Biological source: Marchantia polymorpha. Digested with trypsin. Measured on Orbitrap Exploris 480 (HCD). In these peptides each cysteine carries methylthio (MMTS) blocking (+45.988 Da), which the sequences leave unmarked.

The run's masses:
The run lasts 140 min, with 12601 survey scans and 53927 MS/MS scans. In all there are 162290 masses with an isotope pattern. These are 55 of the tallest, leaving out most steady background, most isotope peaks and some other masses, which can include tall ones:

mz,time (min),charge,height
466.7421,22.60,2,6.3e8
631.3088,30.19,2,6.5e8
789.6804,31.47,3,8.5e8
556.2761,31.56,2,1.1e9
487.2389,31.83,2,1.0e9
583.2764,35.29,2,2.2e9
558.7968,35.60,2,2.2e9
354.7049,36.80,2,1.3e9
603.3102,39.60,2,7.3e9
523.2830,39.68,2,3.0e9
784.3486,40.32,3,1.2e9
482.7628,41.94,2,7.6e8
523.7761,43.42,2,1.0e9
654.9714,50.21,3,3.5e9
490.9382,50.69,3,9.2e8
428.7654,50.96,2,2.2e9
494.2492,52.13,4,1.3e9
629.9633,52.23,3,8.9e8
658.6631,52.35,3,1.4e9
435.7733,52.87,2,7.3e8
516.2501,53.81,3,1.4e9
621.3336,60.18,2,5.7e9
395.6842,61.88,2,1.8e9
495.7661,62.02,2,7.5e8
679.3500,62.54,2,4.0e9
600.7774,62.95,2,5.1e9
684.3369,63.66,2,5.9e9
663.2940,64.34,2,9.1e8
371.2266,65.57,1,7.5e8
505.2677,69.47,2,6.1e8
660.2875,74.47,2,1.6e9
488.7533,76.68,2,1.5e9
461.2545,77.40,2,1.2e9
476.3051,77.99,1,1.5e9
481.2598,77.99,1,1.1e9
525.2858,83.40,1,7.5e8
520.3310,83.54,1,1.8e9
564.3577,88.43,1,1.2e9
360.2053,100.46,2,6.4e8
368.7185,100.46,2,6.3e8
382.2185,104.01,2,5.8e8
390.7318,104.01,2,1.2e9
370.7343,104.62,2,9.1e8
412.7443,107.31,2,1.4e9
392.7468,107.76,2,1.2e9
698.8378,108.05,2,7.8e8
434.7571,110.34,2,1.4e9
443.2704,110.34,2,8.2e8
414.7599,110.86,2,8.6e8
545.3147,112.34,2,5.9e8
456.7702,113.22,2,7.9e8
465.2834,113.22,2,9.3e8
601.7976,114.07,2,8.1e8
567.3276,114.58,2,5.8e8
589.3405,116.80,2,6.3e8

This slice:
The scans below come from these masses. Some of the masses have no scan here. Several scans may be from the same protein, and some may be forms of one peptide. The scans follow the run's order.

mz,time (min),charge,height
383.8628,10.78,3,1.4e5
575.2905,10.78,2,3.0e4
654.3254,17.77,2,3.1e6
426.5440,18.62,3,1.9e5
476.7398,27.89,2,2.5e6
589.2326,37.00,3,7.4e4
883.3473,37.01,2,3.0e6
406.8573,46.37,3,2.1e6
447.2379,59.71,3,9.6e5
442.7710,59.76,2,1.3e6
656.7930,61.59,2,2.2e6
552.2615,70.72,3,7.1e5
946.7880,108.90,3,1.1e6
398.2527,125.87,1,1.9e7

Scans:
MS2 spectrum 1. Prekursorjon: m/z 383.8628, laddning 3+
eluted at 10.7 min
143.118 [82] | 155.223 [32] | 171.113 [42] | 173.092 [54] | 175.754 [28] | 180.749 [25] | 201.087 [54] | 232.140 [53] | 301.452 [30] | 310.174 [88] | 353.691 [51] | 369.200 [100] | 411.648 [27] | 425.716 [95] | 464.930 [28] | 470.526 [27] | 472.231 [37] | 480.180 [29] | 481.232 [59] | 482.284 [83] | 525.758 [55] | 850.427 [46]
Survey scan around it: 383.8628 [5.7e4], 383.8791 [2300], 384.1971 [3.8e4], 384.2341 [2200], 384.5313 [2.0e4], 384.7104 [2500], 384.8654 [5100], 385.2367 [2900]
Plausible peptides: {"VAESGSHLHGR": "very high, 99%"}
Protein: XS domain-containing protein (AXG93_4368s1930, A0A176VZC0)
Peak assignments: 143.118: a2, 171.113: b2, 173.092: internal AE-CO, 201.087: internal AE, 232.140: y2, 310.174: y5²⁺, 353.691: y6²⁺, 369.200: y3, 425.716: y8²⁺, 481.232: y9-H2O²⁺, 482.284: y4, 525.758: y10²⁺, 850.427: y8

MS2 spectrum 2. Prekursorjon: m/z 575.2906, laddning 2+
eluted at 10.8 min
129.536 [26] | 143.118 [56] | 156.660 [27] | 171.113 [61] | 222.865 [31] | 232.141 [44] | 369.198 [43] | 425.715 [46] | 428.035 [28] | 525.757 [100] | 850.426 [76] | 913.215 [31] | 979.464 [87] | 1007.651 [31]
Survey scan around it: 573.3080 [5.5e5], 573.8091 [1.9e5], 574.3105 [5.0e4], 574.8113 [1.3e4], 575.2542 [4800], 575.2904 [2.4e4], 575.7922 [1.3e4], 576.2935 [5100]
Same neutral mass as scan 1, in a different charge state and at about the same time. Recurring here: that scan's b2, y2, y3, y8, y8²⁺ and y10²⁺.
Plausible peptides: {"VAESGSHLHGR": "very high, 99%"}
Protein: XS domain-containing protein (AXG93_4368s1930, A0A176VZC0)
Peak assignments: 143.118: a2, 171.113: b2, 232.141: y2, 369.198: y3, 425.715: y8²⁺, 525.757: y10²⁺, 850.426: y8, 979.464: y9

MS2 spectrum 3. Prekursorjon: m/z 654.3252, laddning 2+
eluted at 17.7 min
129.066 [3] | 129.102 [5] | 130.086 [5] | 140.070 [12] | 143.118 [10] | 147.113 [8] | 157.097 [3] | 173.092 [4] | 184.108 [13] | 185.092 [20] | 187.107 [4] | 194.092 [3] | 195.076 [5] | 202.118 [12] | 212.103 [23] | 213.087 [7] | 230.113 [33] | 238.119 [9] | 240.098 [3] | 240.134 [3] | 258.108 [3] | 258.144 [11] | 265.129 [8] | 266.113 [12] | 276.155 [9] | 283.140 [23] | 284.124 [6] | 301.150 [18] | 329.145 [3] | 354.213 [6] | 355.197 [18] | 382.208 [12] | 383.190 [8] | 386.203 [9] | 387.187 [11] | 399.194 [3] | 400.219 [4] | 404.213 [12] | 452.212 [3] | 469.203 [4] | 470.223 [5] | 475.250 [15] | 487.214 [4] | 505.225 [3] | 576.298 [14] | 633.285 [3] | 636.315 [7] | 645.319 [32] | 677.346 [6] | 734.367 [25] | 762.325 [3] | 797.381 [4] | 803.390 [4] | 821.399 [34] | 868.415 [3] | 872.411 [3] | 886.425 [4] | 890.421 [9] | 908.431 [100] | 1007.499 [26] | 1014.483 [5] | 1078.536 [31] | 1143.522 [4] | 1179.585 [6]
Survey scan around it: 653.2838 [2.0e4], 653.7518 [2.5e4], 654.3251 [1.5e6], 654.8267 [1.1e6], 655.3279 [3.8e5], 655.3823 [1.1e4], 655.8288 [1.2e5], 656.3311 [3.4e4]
Plausible peptides: {"QTAVSSGTTAQEK": "very high, 99%"}
Protein: Uncharacterized protein (AXG93_1793s1280, A0A176WJ48)
Peak assignments: 129.102: y1-H2O, 130.086: y1-NH3, 147.113: y1, 173.092: internal TA, 187.107: internal VS, 202.118: a2, 212.103: b2-H2O, 213.087: b2-NH3, 230.113: b2, 240.098: internal QE-H2O, 258.108: internal QE, 258.144: y2-H2O, 276.155: y2, 283.140: b3-H2O, 284.124: b3-NH3, 301.150: b3, 329.145: internal AQE, 382.208: b4-H2O, 383.190: b4-NH3, 386.203: y3-H2O, 387.187: y3-NH3, 400.219: b4, 404.213: y3, 470.223: b5-NH3, 475.250: y4, 576.298: y5, 645.319: prec-H2O²⁺, 677.346: y6, 734.367: y7, 803.390: y8-H2O, 821.399: y8, 886.425: b10-H2O, 890.421: y9-H2O, 908.431: y9, 1007.499: y10, 1014.483: b11-H2O, 1078.536: y11, 1143.522: b12-H2O, 1179.585: y12

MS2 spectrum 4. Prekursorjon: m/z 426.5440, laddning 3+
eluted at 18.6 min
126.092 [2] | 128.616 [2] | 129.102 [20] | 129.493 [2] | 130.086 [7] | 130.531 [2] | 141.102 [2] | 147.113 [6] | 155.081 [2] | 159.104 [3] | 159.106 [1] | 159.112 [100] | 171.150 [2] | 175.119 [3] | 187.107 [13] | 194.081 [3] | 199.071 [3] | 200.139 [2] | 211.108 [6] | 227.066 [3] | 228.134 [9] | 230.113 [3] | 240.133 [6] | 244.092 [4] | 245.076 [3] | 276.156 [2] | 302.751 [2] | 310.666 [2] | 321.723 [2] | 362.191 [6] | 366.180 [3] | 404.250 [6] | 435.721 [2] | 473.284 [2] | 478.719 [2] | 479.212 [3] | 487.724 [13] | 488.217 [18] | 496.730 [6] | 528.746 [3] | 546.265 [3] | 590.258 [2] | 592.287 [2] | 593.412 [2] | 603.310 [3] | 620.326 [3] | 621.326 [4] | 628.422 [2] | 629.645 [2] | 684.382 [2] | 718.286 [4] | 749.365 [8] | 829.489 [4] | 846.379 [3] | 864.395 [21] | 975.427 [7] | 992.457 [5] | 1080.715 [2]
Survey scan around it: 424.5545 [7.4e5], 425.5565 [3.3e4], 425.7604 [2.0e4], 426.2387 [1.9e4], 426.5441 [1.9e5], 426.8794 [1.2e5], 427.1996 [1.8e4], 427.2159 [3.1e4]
Plausible peptides: {"SVVQDESEKEK": "very high, 99%"}
Protein: ACT domain-containing protein (AXG93_3891s1150, A0A176WNZ3)
Peak assignments: 129.102: y1-H2O, 130.086: y1-NH3, 147.113: y1, 159.112: a2, 187.107: b2, 200.139: internal VQ-CO, 227.066: internal DE-H2O, 228.134: internal VQ, 244.092: internal QD, 245.076: internal DE, 276.156: y2, 310.666: y5²⁺, 366.180: y6-H2O²⁺, 404.250: y3, 487.724: y8-H2O²⁺, 488.217: y8-NH3²⁺, 496.730: y8²⁺, 546.265: y9²⁺, 620.326: y5, 749.365: y6, 846.379: y7-H2O, 864.395: y7, 975.427: y8-NH3, 992.457: y8

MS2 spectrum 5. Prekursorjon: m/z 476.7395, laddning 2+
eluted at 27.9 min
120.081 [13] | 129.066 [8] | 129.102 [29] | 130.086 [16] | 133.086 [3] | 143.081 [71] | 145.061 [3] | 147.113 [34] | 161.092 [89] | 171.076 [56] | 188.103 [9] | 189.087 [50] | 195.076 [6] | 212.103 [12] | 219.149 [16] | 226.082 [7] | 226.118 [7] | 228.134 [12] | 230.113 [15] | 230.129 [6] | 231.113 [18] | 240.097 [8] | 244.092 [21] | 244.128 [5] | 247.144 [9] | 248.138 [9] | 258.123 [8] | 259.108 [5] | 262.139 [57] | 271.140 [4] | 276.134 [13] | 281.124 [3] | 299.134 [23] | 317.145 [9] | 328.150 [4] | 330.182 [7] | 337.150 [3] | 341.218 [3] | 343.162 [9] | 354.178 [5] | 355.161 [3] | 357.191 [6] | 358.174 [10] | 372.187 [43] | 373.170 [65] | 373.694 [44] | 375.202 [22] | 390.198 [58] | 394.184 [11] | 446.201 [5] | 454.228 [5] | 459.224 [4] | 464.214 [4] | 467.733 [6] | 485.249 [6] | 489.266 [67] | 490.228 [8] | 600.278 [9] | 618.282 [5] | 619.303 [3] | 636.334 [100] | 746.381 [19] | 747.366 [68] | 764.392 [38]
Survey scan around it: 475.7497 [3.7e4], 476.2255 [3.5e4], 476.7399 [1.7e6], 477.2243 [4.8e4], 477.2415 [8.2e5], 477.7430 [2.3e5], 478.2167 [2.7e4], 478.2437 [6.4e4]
Plausible peptides: {"STQFVQDK": "very high, 99%"}
Protein: Uncharacterized protein (AXG93_1793s1280, A0A176WJ48)
Peak assignments: 120.081: imm. F, 129.102: y1-H2O, 130.086: y1-NH3, 147.113: y1, 161.092: a2, 171.076: b2-H2O, 189.087: b2, 212.103: internal TQ-H2O, 219.149: internal FV-CO, 228.134: internal VQ, 230.113: internal TQ, 244.092: internal QD, 244.128: y2-H2O, 247.144: internal FV, 248.138: internal QF-CO, 262.139: y2, 276.134: internal QF, 299.134: b3-H2O, 317.145: b3, 343.162: internal VQD, 372.187: y3-H2O, 373.170: y3-NH3, 373.694: y6-H2O²⁺, 375.202: internal QFV, 390.198: y3, 446.201: b4-H2O, 464.214: b4, 467.733: prec-H2O²⁺, 489.266: y4, 490.228: internal FVQD, 619.303: y5-NH3, 636.334: y5, 746.381: y6-H2O, 747.366: y6-NH3, 764.392: y6

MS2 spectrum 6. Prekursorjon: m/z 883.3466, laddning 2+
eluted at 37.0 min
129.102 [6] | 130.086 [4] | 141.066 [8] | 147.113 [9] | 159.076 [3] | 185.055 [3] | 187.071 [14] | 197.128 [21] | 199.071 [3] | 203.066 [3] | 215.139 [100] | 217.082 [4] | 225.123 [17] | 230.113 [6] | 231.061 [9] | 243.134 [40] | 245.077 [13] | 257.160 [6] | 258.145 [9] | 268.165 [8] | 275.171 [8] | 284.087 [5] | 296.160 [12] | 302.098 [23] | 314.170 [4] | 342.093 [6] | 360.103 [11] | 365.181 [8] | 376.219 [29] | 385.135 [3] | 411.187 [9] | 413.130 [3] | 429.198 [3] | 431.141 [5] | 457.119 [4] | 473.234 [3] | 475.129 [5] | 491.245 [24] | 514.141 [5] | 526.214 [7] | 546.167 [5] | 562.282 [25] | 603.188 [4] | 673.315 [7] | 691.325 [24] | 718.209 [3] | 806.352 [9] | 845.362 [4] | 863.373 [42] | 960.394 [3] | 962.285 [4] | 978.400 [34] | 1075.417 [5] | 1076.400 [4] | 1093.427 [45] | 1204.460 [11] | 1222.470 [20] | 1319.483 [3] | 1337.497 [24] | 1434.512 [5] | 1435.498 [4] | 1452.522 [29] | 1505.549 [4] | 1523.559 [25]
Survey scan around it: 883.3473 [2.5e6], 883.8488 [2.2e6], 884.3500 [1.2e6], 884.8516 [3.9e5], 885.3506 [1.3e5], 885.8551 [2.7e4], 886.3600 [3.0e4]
Plausible peptides: {"ELADDEDDGDEADTQK": "very high, 99%"}
Protein: Importin N-terminal domain-containing protein (AXG93_2018s1160, A0A176WD03)
Peak assignments: 129.102: y1-H2O, 130.086: y1-NH3, 147.113: y1, 159.076: internal AD-CO, 187.071: internal AD, 199.071: internal DT-H2O, 203.066: internal DD-CO, 215.139: a2, 217.082: internal DT, 225.123: b2-H2O, 230.113: internal TQ, 231.061: internal DD, 243.134: b2, 245.077: internal DE, 257.160: y2-H2O, 258.145: y2-NH3, 275.171: y2, 296.160: b3-H2O, 302.098: internal ADD, 314.170: b3, 342.093: internal DDE-H2O, 360.103: internal DDE, 376.219: y3, 411.187: b4-H2O, 429.198: b4, 431.141: internal ADDE, 473.234: y4-H2O, 475.129: internal DDED, 491.245: y4, 526.214: b5-H2O, 562.282: y5, 673.315: y6-H2O, 691.325: y6, 806.352: y7, 845.362: y8-H2O, 863.373: y8, 960.394: y9-H2O, 978.400: y9, 1075.417: y10-H2O, 1076.400: y10-NH3, 1093.427: y10, 1204.460: y11-H2O, 1222.470: y11, 1319.483: y12-H2O, 1337.497: y12, 1434.512: y13-H2O, 1435.498: y13-NH3, 1452.522: y13, 1505.549: y14-H2O, 1523.559: y14

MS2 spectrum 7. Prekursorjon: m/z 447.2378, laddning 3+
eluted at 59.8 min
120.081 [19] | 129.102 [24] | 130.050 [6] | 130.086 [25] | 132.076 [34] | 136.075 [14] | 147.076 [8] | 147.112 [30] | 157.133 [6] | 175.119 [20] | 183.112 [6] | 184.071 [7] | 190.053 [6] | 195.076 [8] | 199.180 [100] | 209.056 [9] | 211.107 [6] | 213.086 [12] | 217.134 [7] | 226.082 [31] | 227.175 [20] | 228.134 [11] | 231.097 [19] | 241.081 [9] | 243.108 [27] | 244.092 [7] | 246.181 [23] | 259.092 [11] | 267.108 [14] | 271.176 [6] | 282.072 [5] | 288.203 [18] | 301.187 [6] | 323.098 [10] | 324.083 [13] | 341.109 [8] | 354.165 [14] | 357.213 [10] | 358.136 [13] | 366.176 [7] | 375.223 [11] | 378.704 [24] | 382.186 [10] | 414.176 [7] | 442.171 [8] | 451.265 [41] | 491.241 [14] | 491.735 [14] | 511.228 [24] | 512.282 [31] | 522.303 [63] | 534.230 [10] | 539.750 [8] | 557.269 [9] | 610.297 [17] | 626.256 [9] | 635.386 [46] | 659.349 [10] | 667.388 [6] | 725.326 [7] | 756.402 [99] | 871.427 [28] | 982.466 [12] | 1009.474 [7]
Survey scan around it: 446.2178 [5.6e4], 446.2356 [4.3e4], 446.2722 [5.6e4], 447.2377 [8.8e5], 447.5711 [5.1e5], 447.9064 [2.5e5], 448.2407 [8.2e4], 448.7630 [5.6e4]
Plausible peptides: {"LLNQDPFHEVK": "very high, 99%"}
Protein: GBF-interacting protein 1 N-terminal domain-containing protein (AXG93_3415s1270, A0A176WEL4)
Peak assignments: 120.081: imm. F, 129.102: y1-H2O, 130.086: y1-NH3, 147.112: y1, 199.180: a2, 213.086: internal DP, 227.175: b2, 228.134: internal LN, 243.108: internal NQ, 244.092: internal QD, 246.181: y2, 267.108: internal HE, 357.213: y3-H2O, 358.136: internal NQD, 366.176: internal HEV, 375.223: y3, 378.704: y6²⁺, 382.186: internal PFH, 414.176: internal FHE, 451.265: b4-H2O, 491.241: y8-H2O²⁺, 491.735: y8-NH3²⁺, 511.228: internal PFHE, 512.282: y4, 557.269: y9²⁺, 610.297: internal PFHEV, 659.349: y5, 756.402: y6, 871.427: y7, 982.466: y8-NH3

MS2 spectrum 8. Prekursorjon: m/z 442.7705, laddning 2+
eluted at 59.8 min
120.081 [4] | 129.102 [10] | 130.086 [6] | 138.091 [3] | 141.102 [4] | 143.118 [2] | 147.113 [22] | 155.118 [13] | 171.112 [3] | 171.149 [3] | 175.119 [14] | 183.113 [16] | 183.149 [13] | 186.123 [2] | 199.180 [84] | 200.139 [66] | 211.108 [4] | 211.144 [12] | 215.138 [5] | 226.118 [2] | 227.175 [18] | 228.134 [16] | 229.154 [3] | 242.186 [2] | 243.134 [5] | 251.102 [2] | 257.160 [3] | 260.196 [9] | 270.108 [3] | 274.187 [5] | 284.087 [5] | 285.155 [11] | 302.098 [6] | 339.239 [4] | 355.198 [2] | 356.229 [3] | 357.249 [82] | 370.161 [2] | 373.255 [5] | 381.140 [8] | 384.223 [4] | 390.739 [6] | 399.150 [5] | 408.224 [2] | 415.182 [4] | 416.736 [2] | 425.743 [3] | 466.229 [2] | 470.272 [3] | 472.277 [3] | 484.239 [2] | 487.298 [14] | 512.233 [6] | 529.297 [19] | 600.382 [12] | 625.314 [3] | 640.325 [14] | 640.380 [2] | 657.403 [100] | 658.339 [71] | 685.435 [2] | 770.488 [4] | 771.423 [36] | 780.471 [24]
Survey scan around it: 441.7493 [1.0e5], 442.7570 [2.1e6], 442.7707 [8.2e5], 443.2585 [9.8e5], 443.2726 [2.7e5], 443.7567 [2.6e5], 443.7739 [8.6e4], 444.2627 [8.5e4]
Plausible peptides: {"NLGLNVVR": "very high, 99%"}
Protein: ACT domain-containing protein (AXG93_3891s1150, A0A176WNZ3)
Peak assignments: 175.119: y1, 200.139: a2, 211.108: b2-NH3, 228.134: b2, 257.160: a3, 274.187: y2, 285.155: b3, 356.229: y3-NH3, 373.255: y3, 384.223: internal GLNV, 470.272: y4-NH3, 487.298: y4, 600.382: y5, 640.380: y6-NH3, 657.403: y6, 770.488: y7
Probably co-isolated: LLEGDPLK [z=2] - 147.113: y1, 227.175: b2, 260.196: y2, 357.249: y3, 472.277: y4, 529.297: y5, 625.314: b6, 658.339: y6, 771.423: y7

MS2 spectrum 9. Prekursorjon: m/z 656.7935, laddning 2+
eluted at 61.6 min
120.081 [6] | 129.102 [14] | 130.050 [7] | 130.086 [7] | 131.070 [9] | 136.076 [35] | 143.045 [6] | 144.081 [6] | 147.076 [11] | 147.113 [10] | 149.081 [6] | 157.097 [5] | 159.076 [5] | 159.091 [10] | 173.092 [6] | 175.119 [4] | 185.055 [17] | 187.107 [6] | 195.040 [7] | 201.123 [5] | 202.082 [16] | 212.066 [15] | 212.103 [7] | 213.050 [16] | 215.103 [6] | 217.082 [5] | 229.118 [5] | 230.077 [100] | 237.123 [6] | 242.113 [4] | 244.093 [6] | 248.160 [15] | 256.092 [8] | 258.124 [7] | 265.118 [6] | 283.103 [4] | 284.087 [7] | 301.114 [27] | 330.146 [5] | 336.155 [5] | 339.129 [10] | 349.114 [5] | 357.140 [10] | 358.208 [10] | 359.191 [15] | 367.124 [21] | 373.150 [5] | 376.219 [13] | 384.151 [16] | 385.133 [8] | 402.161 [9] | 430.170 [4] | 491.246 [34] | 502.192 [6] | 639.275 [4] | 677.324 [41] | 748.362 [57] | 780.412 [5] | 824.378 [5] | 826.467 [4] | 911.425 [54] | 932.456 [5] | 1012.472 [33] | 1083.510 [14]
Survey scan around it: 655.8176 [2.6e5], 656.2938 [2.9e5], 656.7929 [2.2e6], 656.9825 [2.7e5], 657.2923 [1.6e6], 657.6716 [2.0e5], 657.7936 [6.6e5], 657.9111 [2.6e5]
Plausible peptides: {"DNATYAWDQTK": "very high, 99%"}
Protein: Uncharacterized protein (AXG93_1793s1280, A0A176WJ48)
Peak assignments: 129.102: y1-H2O, 130.086: y1-NH3, 136.076: imm. Y, 147.113: y1, 159.091: imm. W, 173.092: internal AT, 202.082: a2, 212.066: b2-H2O, 213.050: b2-NH3, 230.077: b2, 237.123: internal TY-CO, 244.093: internal DQ, 248.160: y2, 258.124: internal AW, 265.118: internal TY, 283.103: b3-H2O, 284.087: b3-NH3, 301.114: b3, 336.155: internal ATY, 358.208: y3-H2O, 359.191: y3-NH3, 373.150: internal AWD, 376.219: y3, 384.151: b4-H2O, 385.133: b4-NH3, 402.161: b4, 430.170: internal WDQ, 491.246: y4, 677.324: y5, 748.362: y6, 911.425: y7, 1012.472: y8, 1083.510: y9

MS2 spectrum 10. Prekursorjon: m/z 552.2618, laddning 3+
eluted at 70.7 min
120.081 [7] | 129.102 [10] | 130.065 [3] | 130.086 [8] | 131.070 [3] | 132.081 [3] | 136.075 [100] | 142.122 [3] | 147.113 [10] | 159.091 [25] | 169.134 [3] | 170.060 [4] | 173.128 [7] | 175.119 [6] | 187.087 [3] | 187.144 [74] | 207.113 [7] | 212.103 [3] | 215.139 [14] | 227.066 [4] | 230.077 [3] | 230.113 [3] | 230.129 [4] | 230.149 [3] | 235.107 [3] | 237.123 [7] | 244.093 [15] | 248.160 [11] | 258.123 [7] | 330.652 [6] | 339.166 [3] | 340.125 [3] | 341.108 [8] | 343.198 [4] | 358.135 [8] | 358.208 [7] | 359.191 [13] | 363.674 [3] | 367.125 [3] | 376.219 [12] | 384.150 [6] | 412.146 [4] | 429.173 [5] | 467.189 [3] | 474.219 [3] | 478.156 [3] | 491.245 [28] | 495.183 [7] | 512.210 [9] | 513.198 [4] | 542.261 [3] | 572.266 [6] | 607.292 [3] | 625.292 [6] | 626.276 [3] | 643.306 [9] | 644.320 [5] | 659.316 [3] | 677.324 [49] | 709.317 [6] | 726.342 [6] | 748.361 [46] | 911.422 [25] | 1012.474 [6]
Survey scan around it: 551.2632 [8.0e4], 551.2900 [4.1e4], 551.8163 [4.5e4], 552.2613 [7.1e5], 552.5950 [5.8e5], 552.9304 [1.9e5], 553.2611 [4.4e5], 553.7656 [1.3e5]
Compared with scan 9, this peptide measures about 342.19 Da heavier. Shared peaks include scan 9's y1, y2, y3, y4, y5, y6, y7 and y8. Moved by the same mass: scan 9's b2 to 572.266 (b5 here), b3 to 643.306 (b6 here).
Plausible peptides: {"TIQDNATYAWDQTK": "very high, 99%"}
Protein: Uncharacterized protein (AXG93_1793s1280, A0A176WJ48)
Peak assignments: 129.102: y1-H2O, 130.086: y1-NH3, 136.075: imm. Y, 147.113: y1, 159.091: imm. W, 187.144: a2, 207.113: internal YA-CO, 212.103: internal QT-H2O, 215.139: b2, 230.077: internal DN, 230.113: internal QT, 230.129: internal AW-CO, 230.149: y2-H2O, 235.107: internal YA, 237.123: y4-H2O²⁺, 244.093: internal QD, 248.160: y2, 258.123: internal AW, 330.652: y5-NH3²⁺, 339.166: y5²⁺, 343.198: b3, 358.135: internal QDN, 358.208: y3-H2O, 359.191: y3-NH3, 376.219: y3, 429.173: internal QDNA, 474.219: y4-NH3, 491.245: y4, 542.261: y9²⁺, 572.266: b5, 625.292: b6-H2O, 626.276: b6-NH3, 643.306: b6, 659.316: y5-H2O, 677.324: y5, 726.342: b7-H2O, 748.361: y6, 911.422: y7, 1012.474: y8

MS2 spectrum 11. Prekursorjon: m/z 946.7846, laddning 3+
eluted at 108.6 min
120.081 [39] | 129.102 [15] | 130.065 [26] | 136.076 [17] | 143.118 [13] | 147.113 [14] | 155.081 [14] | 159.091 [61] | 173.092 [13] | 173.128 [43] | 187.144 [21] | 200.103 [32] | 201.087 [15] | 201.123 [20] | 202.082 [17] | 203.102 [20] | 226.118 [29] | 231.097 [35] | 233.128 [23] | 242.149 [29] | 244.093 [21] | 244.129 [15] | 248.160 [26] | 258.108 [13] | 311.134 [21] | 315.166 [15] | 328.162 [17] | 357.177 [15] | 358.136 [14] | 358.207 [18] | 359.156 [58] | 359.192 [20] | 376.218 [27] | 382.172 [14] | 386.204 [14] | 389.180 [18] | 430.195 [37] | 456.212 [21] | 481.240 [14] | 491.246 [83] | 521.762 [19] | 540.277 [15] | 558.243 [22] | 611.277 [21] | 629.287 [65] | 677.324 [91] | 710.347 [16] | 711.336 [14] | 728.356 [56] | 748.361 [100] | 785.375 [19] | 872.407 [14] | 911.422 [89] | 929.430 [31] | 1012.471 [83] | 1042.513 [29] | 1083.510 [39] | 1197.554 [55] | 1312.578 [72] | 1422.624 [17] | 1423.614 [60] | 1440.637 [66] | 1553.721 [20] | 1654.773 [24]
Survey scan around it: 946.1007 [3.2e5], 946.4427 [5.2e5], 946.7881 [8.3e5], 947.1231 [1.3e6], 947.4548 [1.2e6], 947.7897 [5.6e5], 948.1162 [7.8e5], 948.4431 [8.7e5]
Compared with scan 10, the neutral mass is about 1183.57 Da heavier. Recurring here: that scan's y1, y2, y3, y4, y5, y6, y7 and y8.
Plausible peptides: {"TEQAQAVGSGIAATIQDNATYAWDQTK": "very high, 99%"}
Protein: Uncharacterized protein (AXG93_1793s1280, A0A176WJ48)
Peak assignments: 129.102: y1-H2O, 136.076: imm. Y, 147.113: y1, 155.081: internal AT-H2O, 159.091: imm. W, 173.092: internal AT, 200.103: internal QA, 202.082: internal GSG, 203.102: a2, 226.118: internal VGS-H2O, 231.097: b2, 242.149: internal IQ, 244.093: internal QD, 244.129: internal VGS, 248.160: y2, 258.108: internal EQ, 315.166: internal AVGS, 328.162: internal QAQ, 357.177: internal IQD, 358.136: internal QDN, 358.207: y3-H2O, 359.156: b3, 359.192: y3-NH3, 376.218: y3, 430.195: b4, 456.212: y7²⁺, 491.246: y4, 611.277: b6-H2O, 629.287: b6, 677.324: y5, 710.347: b7-H2O, 711.336: b7-NH3, 728.356: b7, 748.361: y6, 785.375: b8, 872.407: b9, 911.422: y7, 929.430: b10, 1012.471: y8, 1042.513: b11, 1083.510: y9, 1197.554: y10, 1312.578: y11, 1422.624: y12-H2O, 1423.614: y12-NH3, 1440.637: y12, 1553.721: y13, 1654.773: y14

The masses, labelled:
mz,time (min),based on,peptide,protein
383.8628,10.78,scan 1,VAESGSHLHGR,XS domain-containing protein (A0A176VZC0)
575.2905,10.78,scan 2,VAESGSHLHGR,XS domain-containing protein (A0A176VZC0)
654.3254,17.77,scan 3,QTAVSSGTTAQEK,Uncharacterized protein (A0A176WJ48)
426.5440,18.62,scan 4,SVVQDESEKEK,ACT domain-containing protein (A0A176WNZ3)
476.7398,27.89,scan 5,STQFVQDK,Uncharacterized protein (A0A176WJ48)
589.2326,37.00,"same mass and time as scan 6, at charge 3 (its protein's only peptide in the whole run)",ELADDEDDGDEADTQK,Importin N-terminal domain-containing protein (A0A176WD03) (rests on one peptide)
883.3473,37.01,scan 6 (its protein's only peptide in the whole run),ELADDEDDGDEADTQK,Importin N-terminal domain-containing protein (A0A176WD03) (rests on one peptide)
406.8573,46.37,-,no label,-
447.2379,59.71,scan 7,LLNQDPFHEVK,GBF-interacting protein 1 N-terminal domain-containing protein (A0A176WEL4)
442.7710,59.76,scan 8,NLGLNVVR,ACT domain-containing protein (A0A176WNZ3)
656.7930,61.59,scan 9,DNATYAWDQTK,Uncharacterized protein (A0A176WJ48)
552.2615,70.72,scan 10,TIQDNATYAWDQTK,Uncharacterized protein (A0A176WJ48)
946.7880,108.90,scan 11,TEQAQAVGSGIAATIQDNATYAWDQTK,Uncharacterized protein (A0A176WJ48)
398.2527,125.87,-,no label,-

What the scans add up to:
- Scans 3, 5, 9, 10 and 11: 5 peptides of Uncharacterized protein (AXG93_1793s1280, A0A176WJ48). These scans cover residues 15-41, 47-54 and 71-83 of its 156 residues.
- Scans 4 and 8: 2 peptides of ACT domain-containing protein (AXG93_3891s1150, A0A176WNZ3). These scans cover residues 83-93 and 136-143 of its 339 residues.